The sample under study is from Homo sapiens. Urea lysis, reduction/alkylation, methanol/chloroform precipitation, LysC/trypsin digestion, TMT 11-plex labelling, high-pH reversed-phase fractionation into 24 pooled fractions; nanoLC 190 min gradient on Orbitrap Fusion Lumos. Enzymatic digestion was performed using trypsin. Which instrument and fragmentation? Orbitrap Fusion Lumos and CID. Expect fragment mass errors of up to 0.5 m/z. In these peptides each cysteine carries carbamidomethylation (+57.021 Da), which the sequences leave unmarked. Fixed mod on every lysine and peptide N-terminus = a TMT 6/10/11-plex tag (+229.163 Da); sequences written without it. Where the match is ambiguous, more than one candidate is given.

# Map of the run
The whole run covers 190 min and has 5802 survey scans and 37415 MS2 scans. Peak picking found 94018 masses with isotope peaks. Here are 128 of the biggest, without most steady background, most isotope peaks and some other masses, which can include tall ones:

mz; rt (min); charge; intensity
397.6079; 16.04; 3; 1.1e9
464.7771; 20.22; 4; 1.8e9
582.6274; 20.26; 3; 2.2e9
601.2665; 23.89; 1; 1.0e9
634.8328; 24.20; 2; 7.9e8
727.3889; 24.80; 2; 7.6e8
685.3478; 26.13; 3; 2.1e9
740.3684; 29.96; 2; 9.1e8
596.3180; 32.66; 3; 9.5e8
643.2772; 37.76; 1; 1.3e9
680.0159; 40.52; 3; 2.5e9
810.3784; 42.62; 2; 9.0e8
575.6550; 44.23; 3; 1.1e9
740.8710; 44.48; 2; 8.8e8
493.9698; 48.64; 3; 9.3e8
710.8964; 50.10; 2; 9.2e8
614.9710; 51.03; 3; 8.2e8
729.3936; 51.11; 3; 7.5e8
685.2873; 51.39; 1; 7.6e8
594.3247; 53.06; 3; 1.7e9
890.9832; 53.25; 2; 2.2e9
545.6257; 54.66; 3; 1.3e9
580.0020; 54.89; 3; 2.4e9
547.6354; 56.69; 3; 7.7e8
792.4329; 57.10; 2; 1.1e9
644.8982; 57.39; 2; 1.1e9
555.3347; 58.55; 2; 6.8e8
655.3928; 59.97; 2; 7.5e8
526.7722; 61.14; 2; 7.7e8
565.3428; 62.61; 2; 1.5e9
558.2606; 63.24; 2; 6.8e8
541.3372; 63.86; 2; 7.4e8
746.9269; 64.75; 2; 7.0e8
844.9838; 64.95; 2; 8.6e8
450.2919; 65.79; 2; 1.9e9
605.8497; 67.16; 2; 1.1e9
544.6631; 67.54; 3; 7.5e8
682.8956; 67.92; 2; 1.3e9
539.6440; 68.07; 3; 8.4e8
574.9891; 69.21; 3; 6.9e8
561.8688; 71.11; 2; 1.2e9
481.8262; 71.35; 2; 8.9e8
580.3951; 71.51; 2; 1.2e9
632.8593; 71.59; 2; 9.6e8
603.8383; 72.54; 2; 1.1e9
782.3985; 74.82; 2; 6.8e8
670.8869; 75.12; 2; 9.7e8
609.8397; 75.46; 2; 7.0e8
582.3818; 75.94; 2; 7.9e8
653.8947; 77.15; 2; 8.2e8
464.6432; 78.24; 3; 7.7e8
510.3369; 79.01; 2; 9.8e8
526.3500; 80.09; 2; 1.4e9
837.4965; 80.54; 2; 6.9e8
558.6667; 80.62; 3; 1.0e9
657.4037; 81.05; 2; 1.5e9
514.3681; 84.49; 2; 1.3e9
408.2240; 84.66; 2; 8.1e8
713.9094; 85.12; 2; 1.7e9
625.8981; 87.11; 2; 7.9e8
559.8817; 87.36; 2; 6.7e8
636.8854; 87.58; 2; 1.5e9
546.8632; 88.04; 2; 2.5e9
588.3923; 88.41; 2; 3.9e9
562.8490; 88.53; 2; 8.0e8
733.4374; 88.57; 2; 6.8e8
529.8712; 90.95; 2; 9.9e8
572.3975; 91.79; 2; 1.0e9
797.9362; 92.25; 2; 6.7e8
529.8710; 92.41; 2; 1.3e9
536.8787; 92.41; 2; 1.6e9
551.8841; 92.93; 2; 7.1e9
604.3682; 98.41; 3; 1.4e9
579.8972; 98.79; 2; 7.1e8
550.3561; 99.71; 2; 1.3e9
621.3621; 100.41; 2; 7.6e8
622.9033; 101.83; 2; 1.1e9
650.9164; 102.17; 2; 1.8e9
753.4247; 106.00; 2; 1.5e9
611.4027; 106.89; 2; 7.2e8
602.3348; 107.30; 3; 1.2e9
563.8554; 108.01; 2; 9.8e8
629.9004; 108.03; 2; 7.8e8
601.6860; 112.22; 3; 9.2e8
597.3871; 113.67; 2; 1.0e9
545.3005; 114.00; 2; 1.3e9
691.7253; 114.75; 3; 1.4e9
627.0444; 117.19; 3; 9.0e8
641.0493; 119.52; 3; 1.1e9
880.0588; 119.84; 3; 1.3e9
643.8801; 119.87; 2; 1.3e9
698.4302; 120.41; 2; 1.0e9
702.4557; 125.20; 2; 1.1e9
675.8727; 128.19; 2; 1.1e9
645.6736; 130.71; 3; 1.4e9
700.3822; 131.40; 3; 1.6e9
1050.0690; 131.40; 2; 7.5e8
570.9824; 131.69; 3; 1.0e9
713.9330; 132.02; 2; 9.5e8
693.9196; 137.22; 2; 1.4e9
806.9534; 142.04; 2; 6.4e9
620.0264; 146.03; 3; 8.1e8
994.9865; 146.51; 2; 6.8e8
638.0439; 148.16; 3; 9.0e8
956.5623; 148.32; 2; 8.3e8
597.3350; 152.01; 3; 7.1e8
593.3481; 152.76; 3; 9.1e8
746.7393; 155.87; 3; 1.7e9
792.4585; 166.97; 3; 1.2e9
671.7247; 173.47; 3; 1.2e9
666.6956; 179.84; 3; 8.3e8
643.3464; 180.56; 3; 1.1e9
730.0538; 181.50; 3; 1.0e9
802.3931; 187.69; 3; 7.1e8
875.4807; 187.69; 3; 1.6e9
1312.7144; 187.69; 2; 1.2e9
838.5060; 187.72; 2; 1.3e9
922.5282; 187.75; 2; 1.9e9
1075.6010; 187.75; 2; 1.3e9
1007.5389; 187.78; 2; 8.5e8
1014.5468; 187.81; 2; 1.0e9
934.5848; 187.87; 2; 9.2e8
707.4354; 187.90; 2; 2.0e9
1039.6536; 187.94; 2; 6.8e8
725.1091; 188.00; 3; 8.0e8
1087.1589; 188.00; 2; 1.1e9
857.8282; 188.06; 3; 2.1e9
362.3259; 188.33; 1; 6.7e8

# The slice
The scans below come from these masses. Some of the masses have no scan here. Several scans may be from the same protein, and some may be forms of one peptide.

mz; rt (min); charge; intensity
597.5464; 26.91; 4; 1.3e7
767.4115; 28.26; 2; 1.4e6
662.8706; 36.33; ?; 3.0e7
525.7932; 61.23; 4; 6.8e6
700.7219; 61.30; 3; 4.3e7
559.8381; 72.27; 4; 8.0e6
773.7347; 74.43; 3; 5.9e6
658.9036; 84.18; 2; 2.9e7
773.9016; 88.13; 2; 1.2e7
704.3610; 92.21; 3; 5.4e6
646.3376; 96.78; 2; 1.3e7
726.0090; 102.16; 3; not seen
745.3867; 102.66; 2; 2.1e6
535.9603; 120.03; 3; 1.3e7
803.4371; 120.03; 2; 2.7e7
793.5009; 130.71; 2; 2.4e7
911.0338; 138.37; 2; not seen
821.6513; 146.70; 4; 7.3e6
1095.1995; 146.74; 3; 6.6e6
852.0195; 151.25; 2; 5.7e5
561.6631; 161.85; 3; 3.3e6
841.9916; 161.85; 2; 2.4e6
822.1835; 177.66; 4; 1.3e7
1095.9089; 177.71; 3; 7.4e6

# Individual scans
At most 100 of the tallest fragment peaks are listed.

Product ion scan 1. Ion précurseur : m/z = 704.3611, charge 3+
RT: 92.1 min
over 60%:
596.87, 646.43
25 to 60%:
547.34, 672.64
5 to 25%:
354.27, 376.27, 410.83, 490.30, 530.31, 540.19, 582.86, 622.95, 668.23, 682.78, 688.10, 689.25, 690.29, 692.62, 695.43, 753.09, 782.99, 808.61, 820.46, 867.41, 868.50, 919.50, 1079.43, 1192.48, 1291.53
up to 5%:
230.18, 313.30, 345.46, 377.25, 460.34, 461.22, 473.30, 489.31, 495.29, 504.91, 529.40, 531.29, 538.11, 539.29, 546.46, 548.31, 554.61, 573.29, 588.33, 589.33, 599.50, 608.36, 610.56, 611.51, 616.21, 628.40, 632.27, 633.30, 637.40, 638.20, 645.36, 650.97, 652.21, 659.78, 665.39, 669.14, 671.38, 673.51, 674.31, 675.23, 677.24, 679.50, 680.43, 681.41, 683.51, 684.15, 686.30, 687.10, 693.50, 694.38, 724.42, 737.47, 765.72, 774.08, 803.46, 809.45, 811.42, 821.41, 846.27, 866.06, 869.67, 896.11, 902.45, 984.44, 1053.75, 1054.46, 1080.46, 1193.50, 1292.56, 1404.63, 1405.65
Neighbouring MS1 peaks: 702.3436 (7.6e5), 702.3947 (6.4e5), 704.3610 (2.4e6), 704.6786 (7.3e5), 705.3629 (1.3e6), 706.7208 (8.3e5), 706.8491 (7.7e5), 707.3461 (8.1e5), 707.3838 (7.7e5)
Plausible peptides: {"AYCENPDIVLCGNK": "99%"}
Explained peaks: 376.27: y1; 490.30: y2; 547.34: y3; 820.46: y5; 410.83: y5++; 919.50: y6; 622.95: y9++; 867.41: b5; 1079.43: b7; 540.19: b7++; 1192.48: b8; 596.87: b8++; 1291.53: b9; 646.43: b9++; 1404.63: b10; 782.99: b11++; 811.42: b12++; 473.30: y2-NH3; 530.31: y3-NH3; 690.29: y4-NH3; 902.45: y6-NH3; 377.25: y1 isotope; 531.29: y3-NH3 isotope; 548.31: y3 isotope; 821.41: y5 isotope; 1080.46: b7 isotope; 1193.50: b8 isotope; 1292.56: b9 isotope; 1405.65: b10 isotope

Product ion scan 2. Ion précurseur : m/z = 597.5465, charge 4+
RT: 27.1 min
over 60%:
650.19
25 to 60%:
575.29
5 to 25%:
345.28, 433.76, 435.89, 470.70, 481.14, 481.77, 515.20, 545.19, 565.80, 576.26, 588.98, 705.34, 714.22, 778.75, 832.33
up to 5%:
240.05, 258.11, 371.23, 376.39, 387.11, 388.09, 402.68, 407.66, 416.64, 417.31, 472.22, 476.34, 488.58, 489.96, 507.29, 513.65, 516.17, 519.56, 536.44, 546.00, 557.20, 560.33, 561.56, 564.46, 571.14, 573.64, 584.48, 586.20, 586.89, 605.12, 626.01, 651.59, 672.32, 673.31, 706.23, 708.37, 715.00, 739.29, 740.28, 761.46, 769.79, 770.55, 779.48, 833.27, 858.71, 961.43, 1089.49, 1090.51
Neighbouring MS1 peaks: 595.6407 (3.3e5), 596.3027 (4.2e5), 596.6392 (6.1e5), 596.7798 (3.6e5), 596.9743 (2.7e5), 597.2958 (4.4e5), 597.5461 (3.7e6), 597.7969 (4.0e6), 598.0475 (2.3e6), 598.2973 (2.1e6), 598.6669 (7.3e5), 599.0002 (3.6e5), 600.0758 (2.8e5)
Plausible peptides: {"SEEPCEQPLLVHPSGDHAR": "99%"}
Explained peaks: 739.29: y7; 433.76: y12+++; 714.22: y13++; 778.75: y14++; 858.71: y15++; 575.29: b3; 672.32: b4; 832.33: b5; 961.43: b6; 481.14: y4-NH3 or b6++; 545.19: y10++ or b7++; 650.19: y12++ or b9++; 576.26: b3 isotope; 673.31: b4 isotope

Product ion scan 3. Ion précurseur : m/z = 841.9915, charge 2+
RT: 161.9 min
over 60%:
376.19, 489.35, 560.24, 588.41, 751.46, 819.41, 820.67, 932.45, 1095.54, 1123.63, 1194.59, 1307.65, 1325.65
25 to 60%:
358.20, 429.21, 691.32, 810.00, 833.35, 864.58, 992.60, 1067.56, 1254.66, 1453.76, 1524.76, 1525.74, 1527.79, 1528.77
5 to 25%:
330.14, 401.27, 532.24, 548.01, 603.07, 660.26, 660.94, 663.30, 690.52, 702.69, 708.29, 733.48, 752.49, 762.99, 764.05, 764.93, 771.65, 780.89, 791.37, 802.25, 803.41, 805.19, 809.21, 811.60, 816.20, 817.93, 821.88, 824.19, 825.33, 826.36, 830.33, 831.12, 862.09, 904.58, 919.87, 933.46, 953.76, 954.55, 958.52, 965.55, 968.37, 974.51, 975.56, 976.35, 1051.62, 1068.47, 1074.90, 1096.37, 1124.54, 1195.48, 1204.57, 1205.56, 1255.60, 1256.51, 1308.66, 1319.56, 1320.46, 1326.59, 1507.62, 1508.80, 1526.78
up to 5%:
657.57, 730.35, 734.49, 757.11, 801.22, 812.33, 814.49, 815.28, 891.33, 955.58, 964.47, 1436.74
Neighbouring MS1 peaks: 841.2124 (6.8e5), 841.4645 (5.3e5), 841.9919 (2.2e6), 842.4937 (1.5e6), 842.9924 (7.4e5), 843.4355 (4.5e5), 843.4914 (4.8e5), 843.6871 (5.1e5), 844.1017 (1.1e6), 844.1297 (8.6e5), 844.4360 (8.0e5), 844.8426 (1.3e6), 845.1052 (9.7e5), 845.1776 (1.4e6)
Plausible peptides: {"QAMMQLYVLK": "99%"}
Explained peaks: 376.19: y1; 489.35: y2; 588.41: y3; 751.46: y4; 864.58: y5; 992.60: y6; 1123.63: y7; 1254.66: y8; 1325.65: y9; 358.20: b1; 429.21: b2; 560.24: b3; 691.32: b4; 819.41: b5; 932.45: b6; 1095.54: b7; 1194.59: b8; 1307.65: b9; 733.48: y4-H2O; 975.56: y6-NH3; 802.25: b5-NH3; 330.14: a1; 401.27: a2; 532.24: a3; 791.37: a5; 1067.56: a7; 663.30: a4 or y9++; 752.49: y4 isotope; 933.46: b6 isotope; 1096.37: b7 isotope; 1124.54: y7 isotope; 1195.48: b8 isotope; 1255.60: y8 isotope; 1326.59: y9 isotope

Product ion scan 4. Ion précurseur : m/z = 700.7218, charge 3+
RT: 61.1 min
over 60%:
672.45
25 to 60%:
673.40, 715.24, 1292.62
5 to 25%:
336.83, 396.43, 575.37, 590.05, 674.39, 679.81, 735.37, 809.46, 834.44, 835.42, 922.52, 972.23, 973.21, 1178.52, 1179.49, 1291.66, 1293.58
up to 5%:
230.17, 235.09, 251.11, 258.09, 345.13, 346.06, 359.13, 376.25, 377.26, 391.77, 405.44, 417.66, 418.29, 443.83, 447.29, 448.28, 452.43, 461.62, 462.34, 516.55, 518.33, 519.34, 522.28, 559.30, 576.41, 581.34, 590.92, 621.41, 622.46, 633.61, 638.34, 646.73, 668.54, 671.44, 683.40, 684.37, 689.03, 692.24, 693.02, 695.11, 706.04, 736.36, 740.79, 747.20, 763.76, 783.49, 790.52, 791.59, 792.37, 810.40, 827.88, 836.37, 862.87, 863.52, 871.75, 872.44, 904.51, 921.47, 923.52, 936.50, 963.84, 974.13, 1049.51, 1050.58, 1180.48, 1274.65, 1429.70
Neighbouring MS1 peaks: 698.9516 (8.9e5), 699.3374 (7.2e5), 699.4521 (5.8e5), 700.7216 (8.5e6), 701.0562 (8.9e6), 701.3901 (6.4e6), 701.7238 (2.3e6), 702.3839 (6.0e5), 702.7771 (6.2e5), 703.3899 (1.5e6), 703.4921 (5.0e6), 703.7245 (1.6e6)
Plausible peptides: {"EYVNVSQELHPGAAK": "99%"}
Explained peaks: 376.25: y1; 447.29: y2; 518.33: y3; 575.37: y4; 672.45: y5; 336.83: y5++; 809.46: y6; 922.52: y7; 1179.49: y9; 683.40: y11++; 871.75: y14++; 522.28: b2; 621.41: b3; 735.37: b4; 834.44: b5; 921.47: b6; 1049.51: b7; 1178.52: b8; 590.05: b8++; 1291.66: b9; 715.24: b10++; 377.26: y1 isotope; 448.28: y2 isotope; 519.34: y3 isotope; 576.41: y4 isotope; 622.46: b3 isotope; 673.40: y5 isotope; 810.40: y6 isotope; 923.52: y7 isotope; 1180.48: y9 isotope

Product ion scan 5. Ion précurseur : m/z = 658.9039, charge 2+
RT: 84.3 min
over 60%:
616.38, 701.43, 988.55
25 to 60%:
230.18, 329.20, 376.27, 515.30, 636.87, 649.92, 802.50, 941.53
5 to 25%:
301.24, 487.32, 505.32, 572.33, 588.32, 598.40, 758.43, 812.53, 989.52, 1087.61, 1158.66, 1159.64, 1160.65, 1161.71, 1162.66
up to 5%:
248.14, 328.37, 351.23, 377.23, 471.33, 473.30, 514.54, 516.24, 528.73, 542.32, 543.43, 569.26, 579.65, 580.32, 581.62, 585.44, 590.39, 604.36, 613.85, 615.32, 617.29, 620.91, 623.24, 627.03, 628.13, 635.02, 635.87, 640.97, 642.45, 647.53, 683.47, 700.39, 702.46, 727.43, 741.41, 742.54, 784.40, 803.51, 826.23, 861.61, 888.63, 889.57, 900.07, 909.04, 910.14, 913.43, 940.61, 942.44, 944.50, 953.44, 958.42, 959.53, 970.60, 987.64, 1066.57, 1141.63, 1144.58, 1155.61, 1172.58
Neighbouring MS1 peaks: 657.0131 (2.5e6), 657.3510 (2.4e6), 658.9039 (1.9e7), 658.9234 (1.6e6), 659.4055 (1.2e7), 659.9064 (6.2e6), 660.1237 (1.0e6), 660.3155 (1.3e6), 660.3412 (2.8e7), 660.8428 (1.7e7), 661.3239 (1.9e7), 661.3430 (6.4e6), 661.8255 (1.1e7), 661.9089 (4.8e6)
Plausible peptides: {"VWTPVEK": "99%"}
Explained peaks: 376.27: y1; 505.32: y2; 604.36: y3; 701.43: y4; 802.50: y5; 988.55: y6; 329.20: b1; 515.30: b2; 616.38: b3; 812.53: b5; 941.53: b6; 970.60: y6-H2O; 598.40: b3-H2O; 301.24: a1; 588.32: a3; 649.92: prec-H2O++; 377.23: y1 isotope; 516.24: b2 isotope; 617.29: b3 isotope; 702.46: y4 isotope; 803.51: y5 isotope; 942.44: b6 isotope; 989.52: y6 isotope

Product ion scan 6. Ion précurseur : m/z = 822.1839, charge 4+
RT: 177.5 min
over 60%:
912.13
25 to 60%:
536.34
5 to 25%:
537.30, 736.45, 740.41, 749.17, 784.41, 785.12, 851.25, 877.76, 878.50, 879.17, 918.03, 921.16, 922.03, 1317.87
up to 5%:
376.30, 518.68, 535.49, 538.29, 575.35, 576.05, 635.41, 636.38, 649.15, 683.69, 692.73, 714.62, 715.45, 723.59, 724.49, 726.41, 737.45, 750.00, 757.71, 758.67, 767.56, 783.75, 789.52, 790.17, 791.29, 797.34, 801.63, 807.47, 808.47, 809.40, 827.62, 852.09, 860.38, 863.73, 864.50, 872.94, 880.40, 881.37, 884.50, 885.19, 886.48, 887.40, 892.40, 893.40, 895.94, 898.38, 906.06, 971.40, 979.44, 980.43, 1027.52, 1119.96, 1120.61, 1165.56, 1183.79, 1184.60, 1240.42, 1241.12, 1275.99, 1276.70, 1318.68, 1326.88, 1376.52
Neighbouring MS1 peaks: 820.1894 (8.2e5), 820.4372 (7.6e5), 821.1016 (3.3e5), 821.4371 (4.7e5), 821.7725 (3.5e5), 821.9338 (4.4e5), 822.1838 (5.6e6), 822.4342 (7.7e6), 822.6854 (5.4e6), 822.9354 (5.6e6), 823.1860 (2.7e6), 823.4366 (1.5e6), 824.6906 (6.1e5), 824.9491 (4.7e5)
Plausible peptides: {"LQGHQDQIFSLAWSPDGQQLATVCK": "99%"}
Explained peaks: 376.30: y1; 536.34: y2; 635.41: y3; 736.45: y4; 807.47: y5; 723.59: y11++; 575.35: b8++; 649.15: b9++; 749.17: b11++; 784.41: b12++; 877.76: b13++; 921.16: b14++; 789.52: y5-H2O; 851.25: y13-H2O++; 912.13: b14-H2O++; 537.30: y2 isotope; 636.38: y3 isotope; 737.45: y4 isotope; 808.47: y5 isotope

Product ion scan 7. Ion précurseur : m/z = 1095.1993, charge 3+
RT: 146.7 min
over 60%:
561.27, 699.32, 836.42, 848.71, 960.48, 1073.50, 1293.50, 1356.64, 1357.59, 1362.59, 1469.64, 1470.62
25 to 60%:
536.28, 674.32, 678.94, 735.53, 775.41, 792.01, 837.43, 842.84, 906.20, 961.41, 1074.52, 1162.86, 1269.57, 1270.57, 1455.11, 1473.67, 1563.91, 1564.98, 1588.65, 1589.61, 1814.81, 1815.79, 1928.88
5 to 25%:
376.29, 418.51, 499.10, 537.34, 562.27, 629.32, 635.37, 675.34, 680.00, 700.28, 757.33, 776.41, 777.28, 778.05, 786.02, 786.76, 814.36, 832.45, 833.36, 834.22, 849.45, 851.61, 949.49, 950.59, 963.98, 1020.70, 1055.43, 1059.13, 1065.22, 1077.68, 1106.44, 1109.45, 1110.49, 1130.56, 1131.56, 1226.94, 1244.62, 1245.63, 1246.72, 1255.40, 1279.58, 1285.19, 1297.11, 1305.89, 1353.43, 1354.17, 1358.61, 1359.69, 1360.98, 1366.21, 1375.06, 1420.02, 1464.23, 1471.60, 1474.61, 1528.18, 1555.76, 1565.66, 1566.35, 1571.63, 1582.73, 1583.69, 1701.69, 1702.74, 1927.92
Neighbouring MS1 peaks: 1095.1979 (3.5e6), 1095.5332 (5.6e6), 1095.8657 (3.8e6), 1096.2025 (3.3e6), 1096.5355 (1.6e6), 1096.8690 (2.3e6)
Plausible peptides: {"SEDITGQLGNNDDLILSCCLHYCK": "99%"}
Explained peaks: 376.29: y1; 536.28: y2; 699.32: y3; 836.42: y4; 949.49: y5; 1109.45: y6; 1269.57: y7; 635.37: y7++; 1356.64: y8; 678.94: y8++; 1469.64: y9; 735.53: y9++; 1582.73: y10; 792.01: y10++; 848.71: y11++; 906.20: y12++; 1020.70: y14++; 1077.68: y15++; 1106.44: y16++; 1162.86: y17++; 1226.94: y18++; 1255.40: y19++; 1305.89: y20++; 1362.59: y21++; 1420.02: y22++; 561.27: b3; 674.32: b4; 775.41: b5; 832.45: b6; 960.48: b7; 1073.50: b8; 1130.56: b9; 1244.62: b10; 1473.67: b12; 1588.65: b13; 1701.69: b14; 851.61: b14++; 1814.81: b15; 1927.92: b16; 1293.50: b21++; 1455.11: b23++; 1353.43: y21-H2O++; 757.33: b5-H2O; 814.36: b6-H2O; 786.02: b13-H2O++; 537.34: y2 isotope; 562.27: b3 isotope; 675.34: b4 isotope; 700.28: y3 isotope; 776.41: b5 isotope; 833.36: b6 isotope; 837.43: y4 isotope; 950.59: y5 isotope; 961.41: b7 isotope; 1074.52: b8 isotope; 1110.49: y6 isotope; 1131.56: b9 isotope; 1245.63: b10 isotope; 1270.57: y7 isotope; 1357.59: y8 isotope; 1470.62: y9 isotope; 1474.61: b12 isotope; 1583.69: y10 isotope; 1589.61: b13 isotope; 1815.79: b15 isotope

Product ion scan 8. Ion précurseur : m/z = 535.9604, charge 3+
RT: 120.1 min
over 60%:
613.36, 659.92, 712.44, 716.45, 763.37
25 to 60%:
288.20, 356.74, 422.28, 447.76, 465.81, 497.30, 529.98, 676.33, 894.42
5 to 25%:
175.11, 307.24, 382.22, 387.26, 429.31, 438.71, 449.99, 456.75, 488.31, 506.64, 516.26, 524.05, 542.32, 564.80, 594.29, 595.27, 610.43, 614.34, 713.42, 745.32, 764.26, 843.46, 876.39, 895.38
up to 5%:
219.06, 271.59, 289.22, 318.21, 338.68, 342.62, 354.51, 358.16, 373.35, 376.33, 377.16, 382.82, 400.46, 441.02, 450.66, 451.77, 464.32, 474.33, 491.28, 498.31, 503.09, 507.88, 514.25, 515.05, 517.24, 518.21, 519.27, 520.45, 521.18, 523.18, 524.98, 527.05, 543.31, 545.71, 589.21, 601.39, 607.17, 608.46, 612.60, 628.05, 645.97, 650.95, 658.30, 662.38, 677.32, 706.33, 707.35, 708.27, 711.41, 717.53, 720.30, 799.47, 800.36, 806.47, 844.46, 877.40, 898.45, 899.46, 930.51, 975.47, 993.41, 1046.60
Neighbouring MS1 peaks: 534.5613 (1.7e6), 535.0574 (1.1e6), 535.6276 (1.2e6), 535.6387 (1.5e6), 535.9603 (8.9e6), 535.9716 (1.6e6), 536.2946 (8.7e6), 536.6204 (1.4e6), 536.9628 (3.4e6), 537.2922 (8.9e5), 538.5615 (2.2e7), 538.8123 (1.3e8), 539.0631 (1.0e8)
Plausible peptides: {"QALAVMSCEVLR": "99%"}
Explained peaks: 175.11: y1; 288.20: y2; 387.26: y3; 516.26: y4; 676.33: y5; 338.68: y5++; 763.37: y6; 382.22: y6++; 894.42: y7; 447.76: y7++; 993.41: y8; 497.30: y8++; 429.31: b2; 542.32: b3; 613.36: b4; 307.24: b4++; 712.44: b5; 356.74: b5++; 843.46: b6; 422.28: b6++; 930.51: b7; 465.81: b7++; 610.43: b9++; 659.92: b10++; 716.45: b11++; 658.30: y5-H2O; 745.32: y6-H2O; 876.39: y7-H2O; 438.71: y7-H2O++; 488.31: y8-H2O++; 456.75: b7-H2O++; 707.35: b11-H2O++; 529.98: prec-H2O+++; 517.24: y4 isotope; 543.31: b3 isotope; 614.34: b4 isotope; 677.32: y5 isotope; 713.42: b5 isotope; 764.26: y6 isotope; 844.46: b6 isotope; 895.38: y7 isotope

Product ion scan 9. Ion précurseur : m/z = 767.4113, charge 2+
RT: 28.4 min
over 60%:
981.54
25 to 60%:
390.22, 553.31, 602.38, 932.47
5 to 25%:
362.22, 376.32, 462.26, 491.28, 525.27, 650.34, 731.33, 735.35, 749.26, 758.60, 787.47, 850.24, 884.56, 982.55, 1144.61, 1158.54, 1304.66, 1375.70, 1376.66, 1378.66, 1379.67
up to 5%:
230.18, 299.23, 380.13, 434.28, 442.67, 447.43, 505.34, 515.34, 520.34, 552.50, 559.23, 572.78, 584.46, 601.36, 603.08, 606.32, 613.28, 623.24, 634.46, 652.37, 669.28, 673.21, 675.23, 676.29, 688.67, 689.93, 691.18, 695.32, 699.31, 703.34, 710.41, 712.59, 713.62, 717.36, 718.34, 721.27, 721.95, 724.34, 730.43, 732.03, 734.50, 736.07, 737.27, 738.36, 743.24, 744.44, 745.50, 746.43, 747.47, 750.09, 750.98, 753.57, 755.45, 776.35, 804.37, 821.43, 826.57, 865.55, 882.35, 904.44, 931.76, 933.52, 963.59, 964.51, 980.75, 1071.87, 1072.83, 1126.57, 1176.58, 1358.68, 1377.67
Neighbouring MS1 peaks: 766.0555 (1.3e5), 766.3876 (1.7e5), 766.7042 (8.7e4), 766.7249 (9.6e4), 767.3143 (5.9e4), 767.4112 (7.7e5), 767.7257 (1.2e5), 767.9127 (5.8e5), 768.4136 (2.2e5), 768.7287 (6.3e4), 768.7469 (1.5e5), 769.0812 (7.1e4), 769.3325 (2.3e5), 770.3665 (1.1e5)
Plausible peptides: {"CYPPGQPEK": "99%"}
Explained peaks: 376.32: y1; 602.38: y3; 787.47: y5; 884.56: y6; 981.54: y7; 491.28: y7++; 1144.61: y8; 390.22: b1; 553.31: b2; 650.34: b3; 804.37: b5; 932.47: b6; 1158.54: b8; 963.59: y7-H2O; 362.22: a1; 525.27: a2; 904.44: a6; 758.60: prec-H2O++; 933.52: b6 isotope; 982.55: y7 isotope

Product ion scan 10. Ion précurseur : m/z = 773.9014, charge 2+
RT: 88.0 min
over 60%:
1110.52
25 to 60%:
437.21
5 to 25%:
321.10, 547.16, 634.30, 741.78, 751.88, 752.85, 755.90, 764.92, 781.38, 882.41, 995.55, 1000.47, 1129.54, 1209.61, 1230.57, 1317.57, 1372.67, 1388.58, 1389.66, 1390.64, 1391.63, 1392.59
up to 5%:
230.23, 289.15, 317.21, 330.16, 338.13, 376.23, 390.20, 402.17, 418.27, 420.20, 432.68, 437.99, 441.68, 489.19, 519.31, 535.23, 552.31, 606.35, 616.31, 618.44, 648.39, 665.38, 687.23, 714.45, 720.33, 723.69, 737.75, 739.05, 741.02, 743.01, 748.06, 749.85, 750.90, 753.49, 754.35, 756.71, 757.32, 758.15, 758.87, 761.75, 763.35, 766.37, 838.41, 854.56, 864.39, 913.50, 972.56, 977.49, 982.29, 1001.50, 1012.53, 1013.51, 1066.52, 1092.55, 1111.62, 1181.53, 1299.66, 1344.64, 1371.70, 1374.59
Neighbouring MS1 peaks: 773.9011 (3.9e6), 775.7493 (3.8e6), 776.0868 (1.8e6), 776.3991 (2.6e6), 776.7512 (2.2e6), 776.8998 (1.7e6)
Plausible peptides: {"STESFTLDVYR": "99%"}
Explained peaks: 338.13: y2; 437.21: y3; 552.31: y4; 665.38: y5; 766.37: y6; 913.50: y7; 1000.47: y8; 1129.54: y9; 1230.57: y10; 317.21: b1; 418.27: b2; 547.16: b3; 634.30: b4; 781.38: b5; 882.41: b6; 995.55: b7; 1110.52: b8; 1209.61: b9; 1372.67: b10; 321.10: y2-NH3; 535.23: y4-NH3; 763.35: b5-H2O; 864.39: b6-H2O; 977.49: b7-H2O; 1092.55: b8-H2O; 519.31: a3; 1344.64: a10; 764.92: prec-H2O++; 1001.50: y8 isotope

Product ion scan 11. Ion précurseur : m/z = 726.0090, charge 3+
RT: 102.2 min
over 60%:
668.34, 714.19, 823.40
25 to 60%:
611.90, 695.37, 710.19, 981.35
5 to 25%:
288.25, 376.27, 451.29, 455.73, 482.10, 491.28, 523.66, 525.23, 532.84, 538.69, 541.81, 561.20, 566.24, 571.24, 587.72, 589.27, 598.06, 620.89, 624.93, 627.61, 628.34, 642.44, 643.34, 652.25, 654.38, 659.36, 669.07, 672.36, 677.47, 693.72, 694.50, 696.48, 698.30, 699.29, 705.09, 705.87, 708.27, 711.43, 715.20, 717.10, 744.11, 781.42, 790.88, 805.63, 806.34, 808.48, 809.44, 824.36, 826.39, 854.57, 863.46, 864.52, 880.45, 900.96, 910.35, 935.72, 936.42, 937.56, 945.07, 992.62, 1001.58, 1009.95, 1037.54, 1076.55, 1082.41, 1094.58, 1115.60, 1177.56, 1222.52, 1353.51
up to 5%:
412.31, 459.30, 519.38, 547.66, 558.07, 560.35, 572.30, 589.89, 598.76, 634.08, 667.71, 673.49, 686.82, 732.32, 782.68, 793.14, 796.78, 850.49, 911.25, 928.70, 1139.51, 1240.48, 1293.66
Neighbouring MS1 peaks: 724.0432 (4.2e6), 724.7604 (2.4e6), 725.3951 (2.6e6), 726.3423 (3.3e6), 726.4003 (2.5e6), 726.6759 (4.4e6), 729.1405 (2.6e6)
Plausible peptides: {"CFDEEATGTIQEDYLR": "99%"}
Explained peaks: 288.25: y2; 451.29: y3; 566.24: y4; 695.37: y5; 823.40: y6; 936.42: y7; 1037.54: y8; 1094.58: y9; 547.66: y9++; 698.30: y12++; 652.25: b3; 781.42: b4; 910.35: b5; 981.35: b6; 491.28: b6++; 1082.41: b7; 541.81: b7++; 1139.51: b8; 1240.48: b9; 620.89: b9++; 1353.51: b10; 677.47: b10++; 863.46: b13++; 945.07: b14++; 1001.58: b15++; 1076.55: y9-H2O; 538.69: y9-H2O++; 1177.56: y10-H2O; 589.27: y10-H2O++; 624.93: y11-H2O++; 561.20: b8-H2O++; 1222.52: b9-H2O; 611.90: b9-H2O++; 668.34: b10-H2O++; 854.57: b13-H2O++; 696.48: y5 isotope; 824.36: y6 isotope; 911.25: b5 isotope; 937.56: y7 isotope

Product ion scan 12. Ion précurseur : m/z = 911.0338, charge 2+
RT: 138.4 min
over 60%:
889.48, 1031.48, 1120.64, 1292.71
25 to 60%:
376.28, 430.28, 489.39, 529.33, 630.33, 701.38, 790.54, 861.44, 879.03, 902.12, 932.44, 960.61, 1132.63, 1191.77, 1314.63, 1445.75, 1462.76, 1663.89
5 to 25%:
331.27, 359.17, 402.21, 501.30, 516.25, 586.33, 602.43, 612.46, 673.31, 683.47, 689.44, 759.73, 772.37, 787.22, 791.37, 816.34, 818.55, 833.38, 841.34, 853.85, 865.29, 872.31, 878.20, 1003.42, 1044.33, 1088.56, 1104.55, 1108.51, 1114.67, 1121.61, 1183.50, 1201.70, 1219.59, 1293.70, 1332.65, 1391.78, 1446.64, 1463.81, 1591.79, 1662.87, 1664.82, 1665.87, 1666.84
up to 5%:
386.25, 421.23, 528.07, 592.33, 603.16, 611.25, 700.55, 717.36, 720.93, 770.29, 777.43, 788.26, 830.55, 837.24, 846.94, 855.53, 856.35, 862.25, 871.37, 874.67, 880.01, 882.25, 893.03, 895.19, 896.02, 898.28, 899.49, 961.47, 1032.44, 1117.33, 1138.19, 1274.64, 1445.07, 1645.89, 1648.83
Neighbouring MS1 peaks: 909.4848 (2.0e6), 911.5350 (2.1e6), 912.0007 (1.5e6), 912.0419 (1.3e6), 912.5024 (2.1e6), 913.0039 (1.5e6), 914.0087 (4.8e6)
Plausible peptides: {"EAVTACAVTSLIK": "99%"}
Explained peaks: 376.28: y1; 489.39: y2; 602.43: y3; 689.44: y4; 790.54: y5; 889.48: y6; 960.61: y7; 1120.64: y8; 1191.77: y9; 1292.71: y10; 1391.78: y11; 1462.76: y12; 359.17: b1; 430.28: b2; 529.33: b3; 630.33: b4; 701.38: b5; 861.44: b6; 932.44: b7; 1031.48: b8; 1132.63: b9; 1219.59: b10; 1332.65: b11; 1445.75: b12; 1274.64: y10-H2O; 612.46: b4-H2O; 683.47: b5-H2O; 1114.67: b9-H2O; 1201.70: b10-H2O; 1314.63: b11-H2O; 331.27: a1; 402.21: a2; 501.30: a3; 673.31: a5; 833.38: a6; 1104.55: a9; 902.12: prec-H2O++; 791.37: y5 isotope; 862.25: b6 isotope; 961.47: y7 isotope; 1032.44: b8 isotope; 1121.61: y8 isotope; 1293.70: y10 isotope; 1446.64: b12 isotope; 1463.81: y12 isotope

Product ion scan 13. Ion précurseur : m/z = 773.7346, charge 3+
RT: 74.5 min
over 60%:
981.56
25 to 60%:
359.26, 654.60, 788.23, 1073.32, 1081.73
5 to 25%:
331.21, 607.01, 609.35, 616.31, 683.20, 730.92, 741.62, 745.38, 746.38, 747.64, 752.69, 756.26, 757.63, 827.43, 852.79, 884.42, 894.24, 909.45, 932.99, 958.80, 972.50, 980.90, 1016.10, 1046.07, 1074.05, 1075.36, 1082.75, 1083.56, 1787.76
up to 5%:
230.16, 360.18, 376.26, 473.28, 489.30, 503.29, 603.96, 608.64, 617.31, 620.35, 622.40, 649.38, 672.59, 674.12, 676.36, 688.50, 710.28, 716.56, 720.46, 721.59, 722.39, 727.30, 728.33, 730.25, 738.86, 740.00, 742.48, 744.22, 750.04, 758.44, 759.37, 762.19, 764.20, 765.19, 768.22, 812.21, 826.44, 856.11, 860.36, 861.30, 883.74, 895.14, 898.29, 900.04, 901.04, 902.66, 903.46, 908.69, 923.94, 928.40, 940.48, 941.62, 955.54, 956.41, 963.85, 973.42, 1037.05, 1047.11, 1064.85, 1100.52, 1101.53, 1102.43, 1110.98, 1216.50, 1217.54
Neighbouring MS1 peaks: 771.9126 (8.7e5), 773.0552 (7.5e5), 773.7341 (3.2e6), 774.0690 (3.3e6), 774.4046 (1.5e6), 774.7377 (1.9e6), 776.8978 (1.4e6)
Plausible peptides: {"EPPGSEEFKDEIVNDR": "99%"}
Explained peaks: 503.29: y4; 616.31: y5; 745.38: y6; 860.36: y7; 1217.54: y8; 609.35: y8++; 683.20: y9++; 747.64: y10++; 812.21: y11++; 980.90: y15++; 654.60: y15+++; 359.26: b1; 826.44: b6; 955.54: b7; 788.23: b10++; 852.79: b11++; 909.45: b12++; 1073.32: b15++; 728.33: y6-NH3; 331.21: a1; 360.18: b1 isotope; 746.38: y6 isotope; 956.41: b7 isotope

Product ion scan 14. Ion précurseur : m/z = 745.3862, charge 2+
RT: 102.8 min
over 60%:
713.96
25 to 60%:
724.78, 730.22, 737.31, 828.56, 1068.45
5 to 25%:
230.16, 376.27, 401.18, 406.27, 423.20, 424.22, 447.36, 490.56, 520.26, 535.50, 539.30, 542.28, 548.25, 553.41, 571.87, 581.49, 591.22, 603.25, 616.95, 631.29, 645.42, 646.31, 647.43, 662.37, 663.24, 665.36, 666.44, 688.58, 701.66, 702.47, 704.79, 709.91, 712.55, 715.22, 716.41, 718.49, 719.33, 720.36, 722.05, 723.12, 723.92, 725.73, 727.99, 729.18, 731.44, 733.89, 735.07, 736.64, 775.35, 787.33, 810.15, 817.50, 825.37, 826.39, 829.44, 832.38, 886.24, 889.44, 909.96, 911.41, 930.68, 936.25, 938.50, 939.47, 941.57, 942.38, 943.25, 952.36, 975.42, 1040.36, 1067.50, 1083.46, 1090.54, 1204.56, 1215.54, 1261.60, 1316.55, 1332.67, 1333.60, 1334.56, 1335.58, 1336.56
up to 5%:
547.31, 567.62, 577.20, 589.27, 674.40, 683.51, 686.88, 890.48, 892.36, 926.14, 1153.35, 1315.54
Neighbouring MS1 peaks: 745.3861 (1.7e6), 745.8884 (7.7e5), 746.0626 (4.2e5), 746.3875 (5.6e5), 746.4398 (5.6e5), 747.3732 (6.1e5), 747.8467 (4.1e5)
Plausible peptides: {"GNFNYIEFTR": "90%"}
Explained peaks: 423.20: y3; 665.36: y5; 828.56: y6; 942.38: y7; 401.18: b2; 548.25: b3; 662.37: b4; 825.37: b5; 938.50: b6; 1067.50: b7; 1315.54: b9; 647.43: y5-H2O; 645.42: b4-NH3; 520.26: a3; 736.64: prec-H2O++; 737.31: prec-NH3++; 424.22: y3 isotope; 943.25: y7 isotope

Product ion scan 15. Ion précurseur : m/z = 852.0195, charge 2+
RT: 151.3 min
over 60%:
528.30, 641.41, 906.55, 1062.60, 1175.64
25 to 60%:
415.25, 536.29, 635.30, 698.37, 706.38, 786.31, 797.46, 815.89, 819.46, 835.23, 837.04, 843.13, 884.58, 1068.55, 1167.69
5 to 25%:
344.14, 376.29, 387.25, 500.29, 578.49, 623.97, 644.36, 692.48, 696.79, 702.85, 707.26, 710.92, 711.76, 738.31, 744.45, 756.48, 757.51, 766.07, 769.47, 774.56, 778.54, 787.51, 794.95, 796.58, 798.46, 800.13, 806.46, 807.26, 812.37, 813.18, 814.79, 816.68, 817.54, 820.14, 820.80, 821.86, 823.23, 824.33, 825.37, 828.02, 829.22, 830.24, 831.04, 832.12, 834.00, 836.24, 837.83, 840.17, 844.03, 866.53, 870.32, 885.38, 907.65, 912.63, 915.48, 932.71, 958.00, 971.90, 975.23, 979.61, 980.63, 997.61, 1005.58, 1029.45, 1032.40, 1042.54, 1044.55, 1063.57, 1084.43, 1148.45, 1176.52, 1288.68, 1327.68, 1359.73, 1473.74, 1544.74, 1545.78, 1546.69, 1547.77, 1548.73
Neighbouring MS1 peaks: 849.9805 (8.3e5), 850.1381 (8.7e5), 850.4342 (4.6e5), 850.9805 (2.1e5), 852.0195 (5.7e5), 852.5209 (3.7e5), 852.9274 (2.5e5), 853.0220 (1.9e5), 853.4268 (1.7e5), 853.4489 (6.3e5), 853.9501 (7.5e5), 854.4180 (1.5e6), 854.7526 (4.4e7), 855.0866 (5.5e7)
Plausible peptides: {"NAILGVSLAVCK": "99%"}
Explained peaks: 376.29: y1; 536.29: y2; 635.30: y3; 706.38: y4; 819.46: y5; 906.55: y6; 1005.58: y7; 1062.60: y8; 1175.64: y9; 1288.68: y10; 1359.73: y11; 344.14: b1; 415.25: b2; 528.30: b3; 641.41: b4; 698.37: b5; 797.46: b6; 884.58: b7; 997.61: b8; 1068.55: b9; 1167.69: b10; 1327.68: b11; 1044.55: y8-H2O; 866.53: b7-H2O; 979.61: b8-H2O; 387.25: a2; 500.29: a3; 769.47: a6; 843.13: prec-H2O++; 707.26: y4 isotope; 798.46: b6 isotope; 885.38: b7 isotope; 907.65: y6 isotope; 980.63: b8-H2O isotope; 1063.57: y8 isotope; 1176.52: y9 isotope

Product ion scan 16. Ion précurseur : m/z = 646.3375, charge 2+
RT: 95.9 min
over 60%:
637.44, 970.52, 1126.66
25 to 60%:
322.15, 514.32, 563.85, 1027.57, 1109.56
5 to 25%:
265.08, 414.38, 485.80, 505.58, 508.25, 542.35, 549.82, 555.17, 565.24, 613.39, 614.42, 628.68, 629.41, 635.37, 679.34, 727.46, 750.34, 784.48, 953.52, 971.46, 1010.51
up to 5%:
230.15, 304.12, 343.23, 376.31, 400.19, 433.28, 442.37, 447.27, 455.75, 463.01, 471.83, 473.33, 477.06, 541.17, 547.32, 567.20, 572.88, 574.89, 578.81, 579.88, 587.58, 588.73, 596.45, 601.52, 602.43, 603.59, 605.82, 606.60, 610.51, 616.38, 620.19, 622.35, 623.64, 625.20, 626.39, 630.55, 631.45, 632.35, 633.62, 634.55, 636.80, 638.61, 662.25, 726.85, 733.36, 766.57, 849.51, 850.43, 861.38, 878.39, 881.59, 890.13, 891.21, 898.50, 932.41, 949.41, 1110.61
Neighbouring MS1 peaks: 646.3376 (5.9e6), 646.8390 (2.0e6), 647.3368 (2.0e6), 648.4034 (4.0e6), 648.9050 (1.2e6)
Plausible peptides: {"LAQANGWGVM(+15.99)": "99%"}
Explained peaks: 265.08: y2; 322.15: y3; 508.25: y4; 565.24: y5; 679.34: y6; 750.34: y7; 878.39: y8; 949.41: y9; 343.23: b1; 414.38: b2; 542.35: b3; 613.39: b4; 727.46: b5; 784.48: b6; 970.52: b7; 1027.57: b8; 1126.66: b9; 733.36: y7-NH3; 953.52: b7-NH3; 1010.51: b8-NH3; 1109.56: b9-NH3; 514.32: a3; 637.44: prec-H2O++; 971.46: b7 isotope; 1110.61: b9-NH3 isotope

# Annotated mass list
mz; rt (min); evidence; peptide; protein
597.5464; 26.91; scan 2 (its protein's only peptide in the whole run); SEEPCEQPLLVHPSGDHAR; USP42 (rests on one peptide)
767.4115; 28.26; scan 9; CYPPGQPEK; ALG13
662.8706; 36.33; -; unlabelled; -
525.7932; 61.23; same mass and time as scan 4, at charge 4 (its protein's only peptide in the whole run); EYVNVSQELHPGAAK; LAT (rests on one peptide)
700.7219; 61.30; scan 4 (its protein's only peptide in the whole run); EYVNVSQELHPGAAK; LAT (rests on one peptide)
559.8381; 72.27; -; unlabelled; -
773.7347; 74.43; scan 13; EPPGSEEFKDEIVNDR; SMG6
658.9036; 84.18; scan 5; VWTPVEK; FAM53B
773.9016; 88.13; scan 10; STESFTLDVYR; ALG13 (or a close relative)
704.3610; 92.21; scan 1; AYCENPDIVLCGNK; RAB27A
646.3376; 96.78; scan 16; LAQANGWGVM(+15.99); ENO1
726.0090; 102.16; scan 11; CFDEEATGTIQEDYLR; MYL12A (or a close relative)
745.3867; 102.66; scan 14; GNFNYIEFTR; MYL12A (or a close relative)
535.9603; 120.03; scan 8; QALAVMSCEVLR; CORO7
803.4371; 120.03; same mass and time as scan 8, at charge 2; QALAVMSCEVLR; CORO7
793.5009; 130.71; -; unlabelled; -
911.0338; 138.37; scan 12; EAVTACAVTSLIK; FAM53B
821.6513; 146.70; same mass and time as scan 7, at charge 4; SEDITGQLGNNDDLILSCCLHYCK; SMG6
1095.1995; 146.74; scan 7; SEDITGQLGNNDDLILSCCLHYCK; SMG6
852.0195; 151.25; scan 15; NAILGVSLAVCK; ENO1 (or a close relative)
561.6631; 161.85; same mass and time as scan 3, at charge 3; QAMMQLYVLK; STRIP1
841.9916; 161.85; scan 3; QAMMQLYVLK; STRIP1
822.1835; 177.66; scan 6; LQGHQDQIFSLAWSPDGQQLATVCK; CORO7
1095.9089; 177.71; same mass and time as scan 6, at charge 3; LQGHQDQIFSLAWSPDGQQLATVCK; CORO7

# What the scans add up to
- Scans 5 and 12: 2 peptides of Protein FAM53B (FAM53B, Q14153). These scans cover residues 82-94 and 137-143 of its 422 residues.
- Scans 6 and 8: 2 peptides of Coronin-7 (CORO7, P57737). These scans cover residues 318-329 and 633-657 of its 925 residues.
- Scans 7 and 13: 2 peptides of Telomerase-binding protein EST1A (SMG6, Q86US8). These scans cover residues 67-82 and 1342-1365 of its 1419 residues.
- Scans 9 and 10: 2 peptides of Isoform 2 of UDP-N-acetylglucosamine transferase subunit ALG13 (ALG13, Q9NP73-2). These scans cover residues 52-62 and 144-152 of its 165 residues. 1 of the peptides could also come from a close relative.
- Scans 11 and 14: 2 peptides of Myosin regulatory light chain 12A (MYL12A, P19105). These scans cover residues 108-123 and 151-160 of its 171 residues. Each could also come from a close relative.
- Scans 15 and 16: 2 peptides of Alpha-enolase (ENO1, P06733). These scans cover residues 109-120 and 359-368 of its 434 residues. 1 of the peptides could also come from a close relative.